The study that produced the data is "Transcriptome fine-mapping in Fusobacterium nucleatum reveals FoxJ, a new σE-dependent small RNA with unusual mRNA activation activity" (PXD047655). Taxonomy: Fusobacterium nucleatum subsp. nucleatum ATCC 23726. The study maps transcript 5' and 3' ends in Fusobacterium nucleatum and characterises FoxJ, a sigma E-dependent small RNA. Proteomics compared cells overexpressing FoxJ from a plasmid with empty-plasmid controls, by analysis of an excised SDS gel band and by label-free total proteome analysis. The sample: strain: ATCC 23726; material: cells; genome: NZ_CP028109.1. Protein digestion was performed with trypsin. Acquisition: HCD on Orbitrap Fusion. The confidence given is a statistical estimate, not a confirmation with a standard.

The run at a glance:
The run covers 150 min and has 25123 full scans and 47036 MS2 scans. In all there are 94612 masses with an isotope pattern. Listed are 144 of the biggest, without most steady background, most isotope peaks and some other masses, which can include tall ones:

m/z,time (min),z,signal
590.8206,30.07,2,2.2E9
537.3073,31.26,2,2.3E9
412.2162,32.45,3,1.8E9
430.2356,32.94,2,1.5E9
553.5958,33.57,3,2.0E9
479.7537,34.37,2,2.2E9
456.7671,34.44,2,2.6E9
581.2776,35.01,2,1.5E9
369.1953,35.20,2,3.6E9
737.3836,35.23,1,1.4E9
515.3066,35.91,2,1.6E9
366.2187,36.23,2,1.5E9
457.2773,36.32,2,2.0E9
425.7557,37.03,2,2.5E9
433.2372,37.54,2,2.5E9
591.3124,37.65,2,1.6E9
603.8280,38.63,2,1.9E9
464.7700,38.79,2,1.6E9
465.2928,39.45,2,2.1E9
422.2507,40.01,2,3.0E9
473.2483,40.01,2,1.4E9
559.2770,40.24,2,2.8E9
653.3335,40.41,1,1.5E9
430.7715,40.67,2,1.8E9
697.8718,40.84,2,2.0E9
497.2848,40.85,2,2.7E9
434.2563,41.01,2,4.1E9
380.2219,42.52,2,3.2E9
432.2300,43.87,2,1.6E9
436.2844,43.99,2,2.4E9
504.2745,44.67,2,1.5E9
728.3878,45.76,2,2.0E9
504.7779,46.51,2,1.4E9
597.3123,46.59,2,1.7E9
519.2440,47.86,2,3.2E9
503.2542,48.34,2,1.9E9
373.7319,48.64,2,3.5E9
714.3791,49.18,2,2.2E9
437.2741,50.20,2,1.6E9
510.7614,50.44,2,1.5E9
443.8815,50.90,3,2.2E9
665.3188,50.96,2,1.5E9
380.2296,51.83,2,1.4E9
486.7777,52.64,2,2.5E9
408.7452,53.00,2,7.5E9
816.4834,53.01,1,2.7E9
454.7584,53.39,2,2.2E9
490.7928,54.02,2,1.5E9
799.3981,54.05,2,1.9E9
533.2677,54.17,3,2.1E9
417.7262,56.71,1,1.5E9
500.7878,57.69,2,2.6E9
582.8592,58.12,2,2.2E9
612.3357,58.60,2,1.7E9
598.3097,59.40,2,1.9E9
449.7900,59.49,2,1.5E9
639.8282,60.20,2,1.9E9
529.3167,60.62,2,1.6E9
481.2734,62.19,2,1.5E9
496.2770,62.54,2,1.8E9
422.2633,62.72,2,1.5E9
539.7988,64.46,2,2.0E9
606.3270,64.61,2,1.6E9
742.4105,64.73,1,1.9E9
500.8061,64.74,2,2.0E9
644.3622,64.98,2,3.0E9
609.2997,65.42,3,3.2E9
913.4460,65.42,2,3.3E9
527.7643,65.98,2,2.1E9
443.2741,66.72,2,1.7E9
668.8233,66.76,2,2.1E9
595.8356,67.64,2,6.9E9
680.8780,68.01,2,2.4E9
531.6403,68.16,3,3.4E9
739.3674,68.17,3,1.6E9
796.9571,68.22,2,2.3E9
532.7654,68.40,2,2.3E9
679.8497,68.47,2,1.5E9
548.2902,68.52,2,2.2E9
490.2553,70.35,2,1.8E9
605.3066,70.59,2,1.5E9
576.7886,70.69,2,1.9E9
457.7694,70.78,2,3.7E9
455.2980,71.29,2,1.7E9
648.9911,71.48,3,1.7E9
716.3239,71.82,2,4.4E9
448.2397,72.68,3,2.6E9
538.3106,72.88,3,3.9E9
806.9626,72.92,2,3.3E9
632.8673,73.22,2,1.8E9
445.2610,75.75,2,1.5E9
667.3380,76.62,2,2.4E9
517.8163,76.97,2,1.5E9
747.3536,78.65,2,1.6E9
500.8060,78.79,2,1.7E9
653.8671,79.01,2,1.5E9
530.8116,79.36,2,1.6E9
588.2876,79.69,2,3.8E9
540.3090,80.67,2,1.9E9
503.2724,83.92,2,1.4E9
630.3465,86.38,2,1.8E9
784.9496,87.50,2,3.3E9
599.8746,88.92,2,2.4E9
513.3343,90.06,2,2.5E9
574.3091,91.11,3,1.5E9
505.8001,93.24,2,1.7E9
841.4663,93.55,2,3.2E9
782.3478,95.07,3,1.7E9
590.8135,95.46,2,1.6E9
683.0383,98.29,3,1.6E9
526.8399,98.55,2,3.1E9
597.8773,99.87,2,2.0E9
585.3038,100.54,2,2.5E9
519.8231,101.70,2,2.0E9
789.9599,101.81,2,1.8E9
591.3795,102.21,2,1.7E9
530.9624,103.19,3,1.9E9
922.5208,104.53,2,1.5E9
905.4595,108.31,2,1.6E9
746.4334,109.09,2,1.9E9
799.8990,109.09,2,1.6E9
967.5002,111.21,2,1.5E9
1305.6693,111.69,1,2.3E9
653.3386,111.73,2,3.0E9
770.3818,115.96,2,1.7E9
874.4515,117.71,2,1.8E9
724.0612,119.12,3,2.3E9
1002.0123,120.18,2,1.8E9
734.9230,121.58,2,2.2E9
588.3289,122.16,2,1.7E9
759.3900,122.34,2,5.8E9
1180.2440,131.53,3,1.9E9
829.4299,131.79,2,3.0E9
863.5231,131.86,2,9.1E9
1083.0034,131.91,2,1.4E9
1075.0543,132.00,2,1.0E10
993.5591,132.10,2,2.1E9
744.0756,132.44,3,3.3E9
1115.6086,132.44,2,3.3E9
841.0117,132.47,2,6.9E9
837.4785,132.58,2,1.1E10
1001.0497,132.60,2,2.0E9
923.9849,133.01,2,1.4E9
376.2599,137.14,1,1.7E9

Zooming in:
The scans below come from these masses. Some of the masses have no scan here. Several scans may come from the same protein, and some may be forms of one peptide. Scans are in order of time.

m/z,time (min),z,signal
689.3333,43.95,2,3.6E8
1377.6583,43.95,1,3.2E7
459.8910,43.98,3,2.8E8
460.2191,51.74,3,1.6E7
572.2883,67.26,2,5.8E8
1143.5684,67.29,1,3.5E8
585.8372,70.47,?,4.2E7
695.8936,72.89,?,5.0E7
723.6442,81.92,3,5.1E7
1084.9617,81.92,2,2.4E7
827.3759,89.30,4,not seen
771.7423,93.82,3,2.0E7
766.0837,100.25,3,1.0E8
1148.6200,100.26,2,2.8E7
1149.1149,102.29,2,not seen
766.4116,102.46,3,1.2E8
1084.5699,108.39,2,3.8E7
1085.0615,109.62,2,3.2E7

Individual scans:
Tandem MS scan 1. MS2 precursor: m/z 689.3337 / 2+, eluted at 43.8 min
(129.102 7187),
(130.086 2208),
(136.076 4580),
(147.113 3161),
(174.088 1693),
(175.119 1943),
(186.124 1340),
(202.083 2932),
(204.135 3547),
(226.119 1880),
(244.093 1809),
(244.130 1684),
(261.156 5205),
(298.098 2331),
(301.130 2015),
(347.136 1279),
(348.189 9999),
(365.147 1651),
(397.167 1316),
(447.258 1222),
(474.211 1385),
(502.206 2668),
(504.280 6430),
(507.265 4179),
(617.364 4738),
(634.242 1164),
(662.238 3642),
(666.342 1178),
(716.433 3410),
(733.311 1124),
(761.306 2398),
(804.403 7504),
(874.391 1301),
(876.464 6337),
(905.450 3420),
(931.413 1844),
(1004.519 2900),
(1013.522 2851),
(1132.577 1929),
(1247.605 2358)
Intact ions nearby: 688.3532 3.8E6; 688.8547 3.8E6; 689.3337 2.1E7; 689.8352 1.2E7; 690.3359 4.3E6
Call: NSYHC[Carbamidomethyl]VIGVSGGK, probability 0.99
Fragment ions:
  348.19 y4
  129.10 y1-H2O
  504.28 y6
  876.46 y9
  261.16 y3
  617.36 y7
  136.08 imm(Y)
  507.27 y10 2+
  662.24 b5
  204.14 y2
  716.43 y8
  147.11 y1
  202.08 b2
  1013.52 y10
  502.21 b4
  761.31 b6
  298.10 int. HC[Carbamidomethyl]
  130.09 y1-NH3
  301.13 int. YH
  931.41 b8
  174.09 a2
  244.13 y3-NH3
  365.15 b3
  474.21 a4
  186.12 y2-H2O
  397.17 int. HC[Carbamidomethyl]V
  874.39 b7
  347.14 b3-H2O
  447.26 y5
  634.24 a5
  733.31 a6
Further peaks fit a co-eluting peptide: KDQVTPAGQFER [z=2] - y1 175.12, y7 804.40, y8 905.45, y9 1004.52, y10 1132.58, y11 1247.61

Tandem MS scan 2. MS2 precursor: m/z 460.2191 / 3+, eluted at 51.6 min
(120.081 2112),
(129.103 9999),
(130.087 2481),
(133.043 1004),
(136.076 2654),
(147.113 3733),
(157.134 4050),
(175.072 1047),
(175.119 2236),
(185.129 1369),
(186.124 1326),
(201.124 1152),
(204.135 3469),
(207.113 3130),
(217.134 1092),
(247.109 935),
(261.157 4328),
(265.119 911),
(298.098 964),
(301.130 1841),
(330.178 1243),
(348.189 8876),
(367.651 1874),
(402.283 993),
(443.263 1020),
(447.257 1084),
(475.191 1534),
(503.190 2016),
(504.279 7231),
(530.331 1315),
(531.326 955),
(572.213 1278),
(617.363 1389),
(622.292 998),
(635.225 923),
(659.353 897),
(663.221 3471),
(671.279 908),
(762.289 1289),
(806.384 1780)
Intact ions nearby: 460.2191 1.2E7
Compared with scan 1, this peptide measures about 0.98 Da heavier. Recurring here: that scan's y1, y2, y3, y4, y5, y6 and y7. Shifted by that mass: that scan's b4 to 503.19, b5 to 663.22, b6 to 762.29.
Call: N[Deamidated]SYHC[Carbamidomethyl]VIGVSGGK, probability 0.95
Fragment ions:
  129.10 y1-H2O
  348.19 y4
  504.28 y6
  261.16 y3
  147.11 y1
  663.22 b5
  204.14 y2
  136.08 imm(Y)
  130.09 y1-NH3
  503.19 b4
  301.13 int. YH
  617.36 y7
  186.12 y2-H2O
  762.29 b6
  330.18 y4-H2O
  447.26 y5
  175.07 a2
  133.04 imm(C(cam))
  298.10 int. HC[Carbamidomethyl]
  635.23 a5

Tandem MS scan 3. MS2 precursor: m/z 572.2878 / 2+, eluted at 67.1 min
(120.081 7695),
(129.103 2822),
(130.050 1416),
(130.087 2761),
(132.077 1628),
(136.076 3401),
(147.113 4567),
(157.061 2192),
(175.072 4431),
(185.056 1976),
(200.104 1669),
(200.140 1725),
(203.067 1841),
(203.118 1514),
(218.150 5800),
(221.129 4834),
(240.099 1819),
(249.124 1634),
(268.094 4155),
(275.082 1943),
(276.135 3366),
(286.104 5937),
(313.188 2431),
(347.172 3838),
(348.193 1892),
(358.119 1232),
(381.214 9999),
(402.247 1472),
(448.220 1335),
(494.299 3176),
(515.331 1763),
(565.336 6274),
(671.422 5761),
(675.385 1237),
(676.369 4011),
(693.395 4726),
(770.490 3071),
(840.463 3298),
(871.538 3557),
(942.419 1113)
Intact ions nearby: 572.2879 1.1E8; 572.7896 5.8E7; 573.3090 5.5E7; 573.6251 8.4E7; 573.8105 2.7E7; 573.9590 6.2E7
Call: DSTFQAIYAK, probability 0.99
Fragment ions:
  381.21 y3
  120.08 imm(F)
  565.34 y5
  286.10 b3-H2O
  218.15 y2
  221.13 int. TF-CO
  693.40 y6
  147.11 y1
  175.07 a2
  676.37 y6-NH3
  347.17 int. FQA
  136.08 imm(Y)
  276.14 int. FQ
  840.46 y7
  494.30 y4
  129.10 y1-H2O
  130.09 y1-NH3
  313.19 int. QAI
  185.06 b2-H2O
  348.19 int. AIY
  203.07 b2
  200.14 y2-H2O
  200.10 int. QA
  249.12 int. TF
  448.22 int. TFQA

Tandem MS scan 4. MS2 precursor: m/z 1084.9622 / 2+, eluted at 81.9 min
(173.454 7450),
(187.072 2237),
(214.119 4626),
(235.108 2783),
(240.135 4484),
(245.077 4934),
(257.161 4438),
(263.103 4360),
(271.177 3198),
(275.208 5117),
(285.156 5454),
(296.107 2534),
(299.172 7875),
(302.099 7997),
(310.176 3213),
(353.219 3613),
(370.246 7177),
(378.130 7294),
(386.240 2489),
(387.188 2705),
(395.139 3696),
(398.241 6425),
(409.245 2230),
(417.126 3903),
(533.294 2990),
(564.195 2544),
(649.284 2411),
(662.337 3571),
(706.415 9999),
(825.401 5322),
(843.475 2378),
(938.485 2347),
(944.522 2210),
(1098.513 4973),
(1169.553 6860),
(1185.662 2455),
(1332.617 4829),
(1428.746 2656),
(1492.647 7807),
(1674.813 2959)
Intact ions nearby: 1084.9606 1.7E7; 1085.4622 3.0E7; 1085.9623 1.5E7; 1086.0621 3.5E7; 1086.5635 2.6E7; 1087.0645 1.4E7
Call: FDDEGIC[Carbamidomethyl]YAC[Carbamidomethyl]LYEEEKK, probability 0.99
Fragment ions:
  302.10 int. DEG
  1492.65 y11
  378.13 b3
  1169.55 y9
  825.40 y6
  275.21 y2
  1098.51 y8
  1332.62 y10
  263.10 b2
  417.13 int. DDEG
  395.14 int. C[Carbamidomethyl]YA
  662.34 y5
  533.29 y4
  235.11 a2
  387.19 int. EEK
  564.20 b5
  386.24 y3-H2O
  938.49 y7

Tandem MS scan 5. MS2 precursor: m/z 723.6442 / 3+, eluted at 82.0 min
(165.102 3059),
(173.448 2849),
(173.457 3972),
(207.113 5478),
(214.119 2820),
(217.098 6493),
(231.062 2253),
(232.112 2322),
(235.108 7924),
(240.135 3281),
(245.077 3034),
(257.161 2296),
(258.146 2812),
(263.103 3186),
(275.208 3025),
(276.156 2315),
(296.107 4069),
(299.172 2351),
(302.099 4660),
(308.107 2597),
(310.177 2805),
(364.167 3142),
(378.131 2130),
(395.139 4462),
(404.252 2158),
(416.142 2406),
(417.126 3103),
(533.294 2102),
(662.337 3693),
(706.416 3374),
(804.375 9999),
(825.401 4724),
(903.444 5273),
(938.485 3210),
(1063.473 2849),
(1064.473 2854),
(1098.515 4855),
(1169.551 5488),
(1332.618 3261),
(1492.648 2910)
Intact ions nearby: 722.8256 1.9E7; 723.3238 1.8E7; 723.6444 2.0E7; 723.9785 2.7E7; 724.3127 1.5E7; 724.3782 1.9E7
The same neutral mass as scan 4, in a different charge state and at about the same time. Shared peaks include scan 4's y4, y5, y6, y7, y8, y9, y10 and y11.
Call: FDDEGIC[Carbamidomethyl]YAC[Carbamidomethyl]LYEEEKK, probability 0.99
Fragment ions:
  235.11 a2
  1169.55 y9
  1098.52 y8
  825.40 y6
  302.10 int. DEG
  395.14 int. C[Carbamidomethyl]YA
  662.34 y5
  1332.62 y10
  938.49 y7
  263.10 b2
  417.13 int. DDEG
  275.21 y2
  1492.65 y11
  258.15 y4-H2O 2+
  404.25 y3
  378.13 b3
  533.29 y4

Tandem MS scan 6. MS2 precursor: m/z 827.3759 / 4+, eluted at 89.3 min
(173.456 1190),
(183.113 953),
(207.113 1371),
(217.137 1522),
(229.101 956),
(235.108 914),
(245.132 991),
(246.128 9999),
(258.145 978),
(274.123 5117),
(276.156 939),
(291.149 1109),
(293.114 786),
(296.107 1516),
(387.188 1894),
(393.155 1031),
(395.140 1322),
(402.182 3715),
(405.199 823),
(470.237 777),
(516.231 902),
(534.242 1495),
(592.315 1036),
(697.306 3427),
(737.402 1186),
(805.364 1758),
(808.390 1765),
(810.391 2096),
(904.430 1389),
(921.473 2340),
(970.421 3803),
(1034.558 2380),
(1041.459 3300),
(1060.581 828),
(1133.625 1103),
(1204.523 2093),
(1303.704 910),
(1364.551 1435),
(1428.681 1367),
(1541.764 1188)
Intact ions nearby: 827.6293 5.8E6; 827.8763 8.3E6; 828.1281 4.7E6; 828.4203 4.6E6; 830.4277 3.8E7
Call: C[Carbamidomethyl]LQPDTRPGIKFDDEGIC[Carbamidomethyl]YAC[Carbamidomethyl]LYEEEK, probability 0.90
Fragment ions:
  246.13 a2
  274.12 b2
  970.42 y7
  402.18 b3
  697.31 y5
  1041.46 y8
  810.39 y6
  1204.52 y9
  387.19 y3-H2O
  534.24 y4
  1364.55 y10
  207.11 int. YA-CO
  395.14 int. C[Carbamidomethyl]YA
  258.15 y2-H2O
  276.16 y2
  235.11 int. YA
  516.23 y4-H2O
  405.20 y3
  293.11 int. YE
  470.24 int. PDTR

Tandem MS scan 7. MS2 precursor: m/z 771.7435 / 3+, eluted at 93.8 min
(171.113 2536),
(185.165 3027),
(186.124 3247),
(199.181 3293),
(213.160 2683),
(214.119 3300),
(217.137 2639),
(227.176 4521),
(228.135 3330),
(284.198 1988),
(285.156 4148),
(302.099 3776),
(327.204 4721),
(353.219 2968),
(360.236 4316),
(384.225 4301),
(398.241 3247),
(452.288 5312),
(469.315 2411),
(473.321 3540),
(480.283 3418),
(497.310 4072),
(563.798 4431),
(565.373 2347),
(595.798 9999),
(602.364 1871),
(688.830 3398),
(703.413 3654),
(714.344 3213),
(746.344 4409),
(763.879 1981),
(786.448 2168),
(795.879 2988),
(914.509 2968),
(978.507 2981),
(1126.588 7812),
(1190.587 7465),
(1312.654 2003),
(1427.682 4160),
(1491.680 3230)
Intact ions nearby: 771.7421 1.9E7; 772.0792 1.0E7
Call: LGLNVLLVN[Deamidated]GEPDQM[Oxidation]TEIGRK, probability 0.99
Fragment ions:
  595.80 y10 2+
  1126.59 y10-CH4SO
  1190.59 y10
  327.20 int. LNV
  227.18 int. LL
  563.80 y10-CH4SO 2+
  746.34 y13 2+
  360.24 y3
  384.23 int. GLNV
  1427.68 y13-CH4SO
  285.16 int. GLN
  497.31 b5
  302.10 int. N[Deamidated]GE
  703.41 y6
  473.32 y4
  480.28 b5-NH3
  688.83 y12 2+
  228.14 int. LN
  214.12 int. NV
  199.18 int. LL-CO
  186.12 int. NV-CO
  398.24 b4
  1491.68 y13
  714.34 y13-CH4SO 2+
  185.17 int. VL-CO
  795.88 y14 2+
  978.51 y8
  914.51 y8-CH4SO
  213.16 int. VL
  171.11 b2
  469.32 a5
  786.45 y7-CH4SO
  1312.65 y12-CH4SO
  284.20 b3
  763.88 y14-CH4SO 2+
  602.36 y5

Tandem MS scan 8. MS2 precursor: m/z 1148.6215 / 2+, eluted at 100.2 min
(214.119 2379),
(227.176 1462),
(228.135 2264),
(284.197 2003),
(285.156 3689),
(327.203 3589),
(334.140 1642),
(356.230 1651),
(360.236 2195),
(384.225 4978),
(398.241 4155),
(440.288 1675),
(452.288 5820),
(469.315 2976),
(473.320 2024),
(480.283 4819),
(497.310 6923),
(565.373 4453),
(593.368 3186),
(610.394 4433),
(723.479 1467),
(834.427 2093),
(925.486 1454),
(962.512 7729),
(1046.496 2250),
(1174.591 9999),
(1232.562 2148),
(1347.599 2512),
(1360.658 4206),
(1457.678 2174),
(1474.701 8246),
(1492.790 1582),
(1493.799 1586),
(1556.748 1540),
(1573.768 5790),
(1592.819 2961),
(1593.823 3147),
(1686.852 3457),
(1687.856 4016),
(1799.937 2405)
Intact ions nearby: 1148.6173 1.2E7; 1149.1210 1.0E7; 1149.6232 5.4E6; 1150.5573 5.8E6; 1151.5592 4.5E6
Relative to scan 7, this peptide measures about 16.98 Da lighter. Shared peaks include scan 7's b3, b4, b5, y3 and y4. Moved by the same mass: scan 7's y13 to 1474.70.
Call: LGLNVLLVNGEPDQMTEIGRK, probability 0.99
Fragment ions:
  1174.59 y10
  1474.70 y13
  962.51 y8
  497.31 b5
  1573.77 y14
  384.23 int. GLNV
  480.28 b5-NH3
  610.39 b6
  1360.66 y12
  398.24 b4
  1687.86 y15 isotope
  285.16 int. GLN
  327.20 int. LNV
  1686.85 y15
  593.37 b6-NH3
  1593.82 b15
  469.32 a5
  1799.94 y16
  214.12 int. NV
  228.14 int. LN
  360.24 y3
  1457.68 y13-NH3
  473.32 y4
  284.20 b3
  440.29 int. LNVL
  1556.75 y14-NH3
  723.48 b7
  227.18 int. LL

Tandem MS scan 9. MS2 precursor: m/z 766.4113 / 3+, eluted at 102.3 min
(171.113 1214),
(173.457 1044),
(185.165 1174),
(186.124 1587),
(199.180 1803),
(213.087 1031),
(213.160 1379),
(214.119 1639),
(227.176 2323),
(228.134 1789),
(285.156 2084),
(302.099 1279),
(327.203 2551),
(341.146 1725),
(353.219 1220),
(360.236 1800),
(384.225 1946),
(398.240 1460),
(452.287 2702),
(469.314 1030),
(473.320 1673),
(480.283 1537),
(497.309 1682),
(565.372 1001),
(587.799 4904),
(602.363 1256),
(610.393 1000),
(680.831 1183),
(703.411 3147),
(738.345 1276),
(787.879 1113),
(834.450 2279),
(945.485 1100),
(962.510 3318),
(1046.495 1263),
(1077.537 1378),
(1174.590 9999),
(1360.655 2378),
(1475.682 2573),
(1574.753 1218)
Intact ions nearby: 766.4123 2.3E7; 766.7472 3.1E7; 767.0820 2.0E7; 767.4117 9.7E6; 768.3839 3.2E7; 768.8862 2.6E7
Relative to scan 8, this peptide measures about 0.98 Da heavier. Shared peaks include that scan's b4, b5, b6, y3, y4, y8, y10 and y12. Moved by the same mass: that scan's y13 to 1475.68, y14 to 1574.75.
Call: LGLNVLLVN[Deamidated]GEPDQMTEIGRK, probability 0.99
Fragment ions:
  1174.59 y10
  587.80 y10 2+
  962.51 y8
  703.41 y6
  1475.68 y13
  327.20 int. LNV
  1360.66 y12
  227.18 int. LL
  834.45 y7
  285.16 int. GLN
  384.23 int. GLNV
  199.18 int. LL-CO
  360.24 y3
  228.13 int. LN
  341.15 int. PDQ
  497.31 b5
  473.32 y4
  214.12 int. NV
  186.12 int. NV-CO
  480.28 b5-NH3
  398.24 b4
  213.16 int. VL
  1077.54 y9
  302.10 int. N[Deamidated]GE
  738.35 y13 2+
  602.36 y5
  1574.75 y14
  171.11 b2
  680.83 y12 2+
  185.17 int. VL-CO
  787.88 y14 2+
  945.49 y8-NH3
  213.09 int. PD
  469.31 a5
  610.39 b6

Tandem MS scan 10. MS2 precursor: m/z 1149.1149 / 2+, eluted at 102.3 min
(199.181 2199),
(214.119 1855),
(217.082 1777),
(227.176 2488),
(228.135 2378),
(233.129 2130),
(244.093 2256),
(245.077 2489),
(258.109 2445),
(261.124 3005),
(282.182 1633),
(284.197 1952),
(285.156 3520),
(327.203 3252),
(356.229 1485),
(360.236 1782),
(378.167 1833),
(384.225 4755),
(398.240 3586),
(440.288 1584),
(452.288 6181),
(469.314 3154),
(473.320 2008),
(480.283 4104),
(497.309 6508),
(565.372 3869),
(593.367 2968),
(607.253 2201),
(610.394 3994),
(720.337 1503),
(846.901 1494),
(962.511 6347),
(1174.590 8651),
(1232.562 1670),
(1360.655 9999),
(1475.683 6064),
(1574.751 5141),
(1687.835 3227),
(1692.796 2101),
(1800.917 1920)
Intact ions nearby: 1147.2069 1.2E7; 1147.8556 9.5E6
Same neutral mass as scan 9, in a different charge state and at about the same time. Shared peaks include that scan's b6, y3, y4, y8, y10, y12, y13 and y14.
Call: LGLNVLLVN[Deamidated]GEPDQMTEIGRK, probability 0.99
Fragment ions:
  1360.66 y12
  1174.59 y10
  497.31 b5
  962.51 y8
  1475.68 y13
  1574.75 y14
  384.23 int. GLNV
  480.28 b5-NH3
  610.39 b6
  398.24 b4
  285.16 int. GLN
  327.20 int. LNV
  1687.84 y15
  469.31 a5
  593.37 b6-NH3
  227.18 int. LL
  228.14 int. LN
  244.09 int. DQ
  199.18 int. LL-CO
  473.32 y4
  284.20 b3
  1800.92 y16
  214.12 int. NV
  360.24 y3
  440.29 int. LNVL

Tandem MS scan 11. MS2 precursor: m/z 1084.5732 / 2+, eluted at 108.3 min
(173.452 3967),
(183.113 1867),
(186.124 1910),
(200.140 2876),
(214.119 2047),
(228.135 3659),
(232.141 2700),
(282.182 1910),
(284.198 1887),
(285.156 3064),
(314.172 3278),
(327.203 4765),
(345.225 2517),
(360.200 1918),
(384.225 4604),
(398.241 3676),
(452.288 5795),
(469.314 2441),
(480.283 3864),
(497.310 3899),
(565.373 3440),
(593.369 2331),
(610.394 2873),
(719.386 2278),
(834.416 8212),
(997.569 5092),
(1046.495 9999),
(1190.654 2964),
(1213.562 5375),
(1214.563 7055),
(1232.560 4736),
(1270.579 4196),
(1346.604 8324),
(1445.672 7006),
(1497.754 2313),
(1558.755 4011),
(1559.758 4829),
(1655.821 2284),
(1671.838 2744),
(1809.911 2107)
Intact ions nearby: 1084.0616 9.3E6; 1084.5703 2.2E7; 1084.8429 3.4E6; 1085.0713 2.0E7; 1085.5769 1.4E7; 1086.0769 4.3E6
Compared with scan 8, this peptide measures about 128.10 Da lighter. Shared peaks include that scan's b3, b4, b5 and b6. Moved by the same mass: scan 8's y3 to 232.14 (y2 here), y4 to 345.23 (y3 here), y8 to 834.42 (y7 here), y10 to 1046.50 (y9 here), y12 to 1232.56 (y11 here).
Call: LGLNVLLVNGEPDQMTEIGR, probability 0.99
Fragment ions:
  1046.50 y9
  1346.60 y12
  834.42 y7
  1445.67 y13
  1559.76 y14 isotope
  327.20 int. LNV
  1232.56 y11
  384.23 int. GLNV
  1558.76 y14
  497.31 b5
  480.28 b5-NH3
  398.24 b4
  228.14 int. LN
  285.16 int. GLN
  200.14 int. LN-CO
  610.39 b6
  1671.84 y15
  232.14 y2
  345.23 y3
  469.31 a5
  593.37 b6-NH3
  214.12 int. NV
  186.12 int. NV-CO
  284.20 b3

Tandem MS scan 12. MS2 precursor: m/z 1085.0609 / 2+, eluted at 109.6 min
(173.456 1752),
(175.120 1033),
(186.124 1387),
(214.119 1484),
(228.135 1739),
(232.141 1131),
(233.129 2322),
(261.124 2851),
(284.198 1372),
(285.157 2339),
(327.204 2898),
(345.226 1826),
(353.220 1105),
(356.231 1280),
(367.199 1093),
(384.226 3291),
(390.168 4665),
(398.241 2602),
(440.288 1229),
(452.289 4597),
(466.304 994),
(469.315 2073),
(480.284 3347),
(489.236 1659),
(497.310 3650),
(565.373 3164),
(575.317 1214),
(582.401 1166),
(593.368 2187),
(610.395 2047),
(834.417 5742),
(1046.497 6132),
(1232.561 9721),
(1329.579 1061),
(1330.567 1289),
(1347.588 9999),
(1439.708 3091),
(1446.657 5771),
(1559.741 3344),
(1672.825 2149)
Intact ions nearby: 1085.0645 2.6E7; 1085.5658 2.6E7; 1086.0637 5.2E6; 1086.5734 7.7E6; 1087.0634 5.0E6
Compared with scan 11, this peptide measures about 0.98 Da heavier. Shared peaks include that scan's b4, b5, b6, y2, y3, y7, y9 and y11. Shifted by that mass: scan 11's y12 to 1347.59, y13 to 1446.66, y14 to 1559.74, y15 to 1672.83.
Call: LGLNVLLVN[Deamidated]GEPDQMTEIGR, probability 0.99
Fragment ions:
  1347.59 y12
  1232.56 y11
  1046.50 y9
  1446.66 y13
  834.42 y7
  497.31 b5
  480.28 b5-NH3
  1559.74 y14
  384.23 int. GLNV
  327.20 int. LNV
  398.24 b4
  285.16 int. GLN
  593.37 b6-NH3
  1672.83 y15
  469.32 a5
  610.40 b6
  345.23 y3
  228.14 int. LN
  214.12 int. NV
  186.12 int. NV-CO
  284.20 b3
  1330.57 y12-NH3
  440.29 int. LNVL
  575.32 y5
  582.40 a6
  232.14 y2
  1329.58 y12-H2O
  175.12 y1

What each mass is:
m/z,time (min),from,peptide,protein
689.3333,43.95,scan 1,NSYHC[Carbamidomethyl]VIGVSGGK,N-acetyl sugar amidotransferase (D5RFF6)
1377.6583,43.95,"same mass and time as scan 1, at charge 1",NSYHC[Carbamidomethyl]VIGVSGGK,N-acetyl sugar amidotransferase (D5RFF6)
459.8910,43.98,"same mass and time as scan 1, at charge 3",NSYHC[Carbamidomethyl]VIGVSGGK,N-acetyl sugar amidotransferase (D5RFF6)
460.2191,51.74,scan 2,N[Deamidated]SYHC[Carbamidomethyl]VIGVSGGK,N-acetyl sugar amidotransferase (D5RFF6)
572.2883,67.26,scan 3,DSTFQAIYAK,N-acetyl sugar amidotransferase (D5RFF6)
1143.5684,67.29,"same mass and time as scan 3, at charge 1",DSTFQAIYAK,N-acetyl sugar amidotransferase (D5RFF6)
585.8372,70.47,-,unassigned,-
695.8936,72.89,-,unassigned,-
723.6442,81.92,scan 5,FDDEGIC[Carbamidomethyl]YAC[Carbamidomethyl]LYEEEKK,N-acetyl sugar amidotransferase (D5RFF6)
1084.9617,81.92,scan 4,FDDEGIC[Carbamidomethyl]YAC[Carbamidomethyl]LYEEEKK,N-acetyl sugar amidotransferase (D5RFF6)
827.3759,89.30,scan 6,C[Carbamidomethyl]LQPDTRPGIKFDDEGIC[Carbamidomethyl]YAC[Carbamidomethyl]LYEEEK,N-acetyl sugar amidotransferase (D5RFF6)
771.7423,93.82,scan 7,LGLNVLLVN[Deamidated]GEPDQM[Oxidation]TEIGRK,N-acetyl sugar amidotransferase (D5RFF6)
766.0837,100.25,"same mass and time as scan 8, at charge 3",LGLNVLLVNGEPDQMTEIGRK,N-acetyl sugar amidotransferase (D5RFF6)
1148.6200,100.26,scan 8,LGLNVLLVNGEPDQMTEIGRK,N-acetyl sugar amidotransferase (D5RFF6)
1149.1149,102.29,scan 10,LGLNVLLVN[Deamidated]GEPDQMTEIGRK,N-acetyl sugar amidotransferase (D5RFF6)
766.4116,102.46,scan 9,LGLNVLLVN[Deamidated]GEPDQMTEIGRK,N-acetyl sugar amidotransferase (D5RFF6)
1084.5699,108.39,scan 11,LGLNVLLVNGEPDQMTEIGR,N-acetyl sugar amidotransferase (D5RFF6)
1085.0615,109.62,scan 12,LGLNVLLVN[Deamidated]GEPDQMTEIGR,N-acetyl sugar amidotransferase (D5RFF6)

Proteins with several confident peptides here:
- Scans 1, 2, 3, 4, 5, 6, 7, 8, 9, 10, 11 and 12: 6 peptides of N-acetyl sugar amidotransferase (HMPREF0397_1941, D5RFF6). These scans cover residues 7-34, 58-80 and 83-103 of its 374 residues.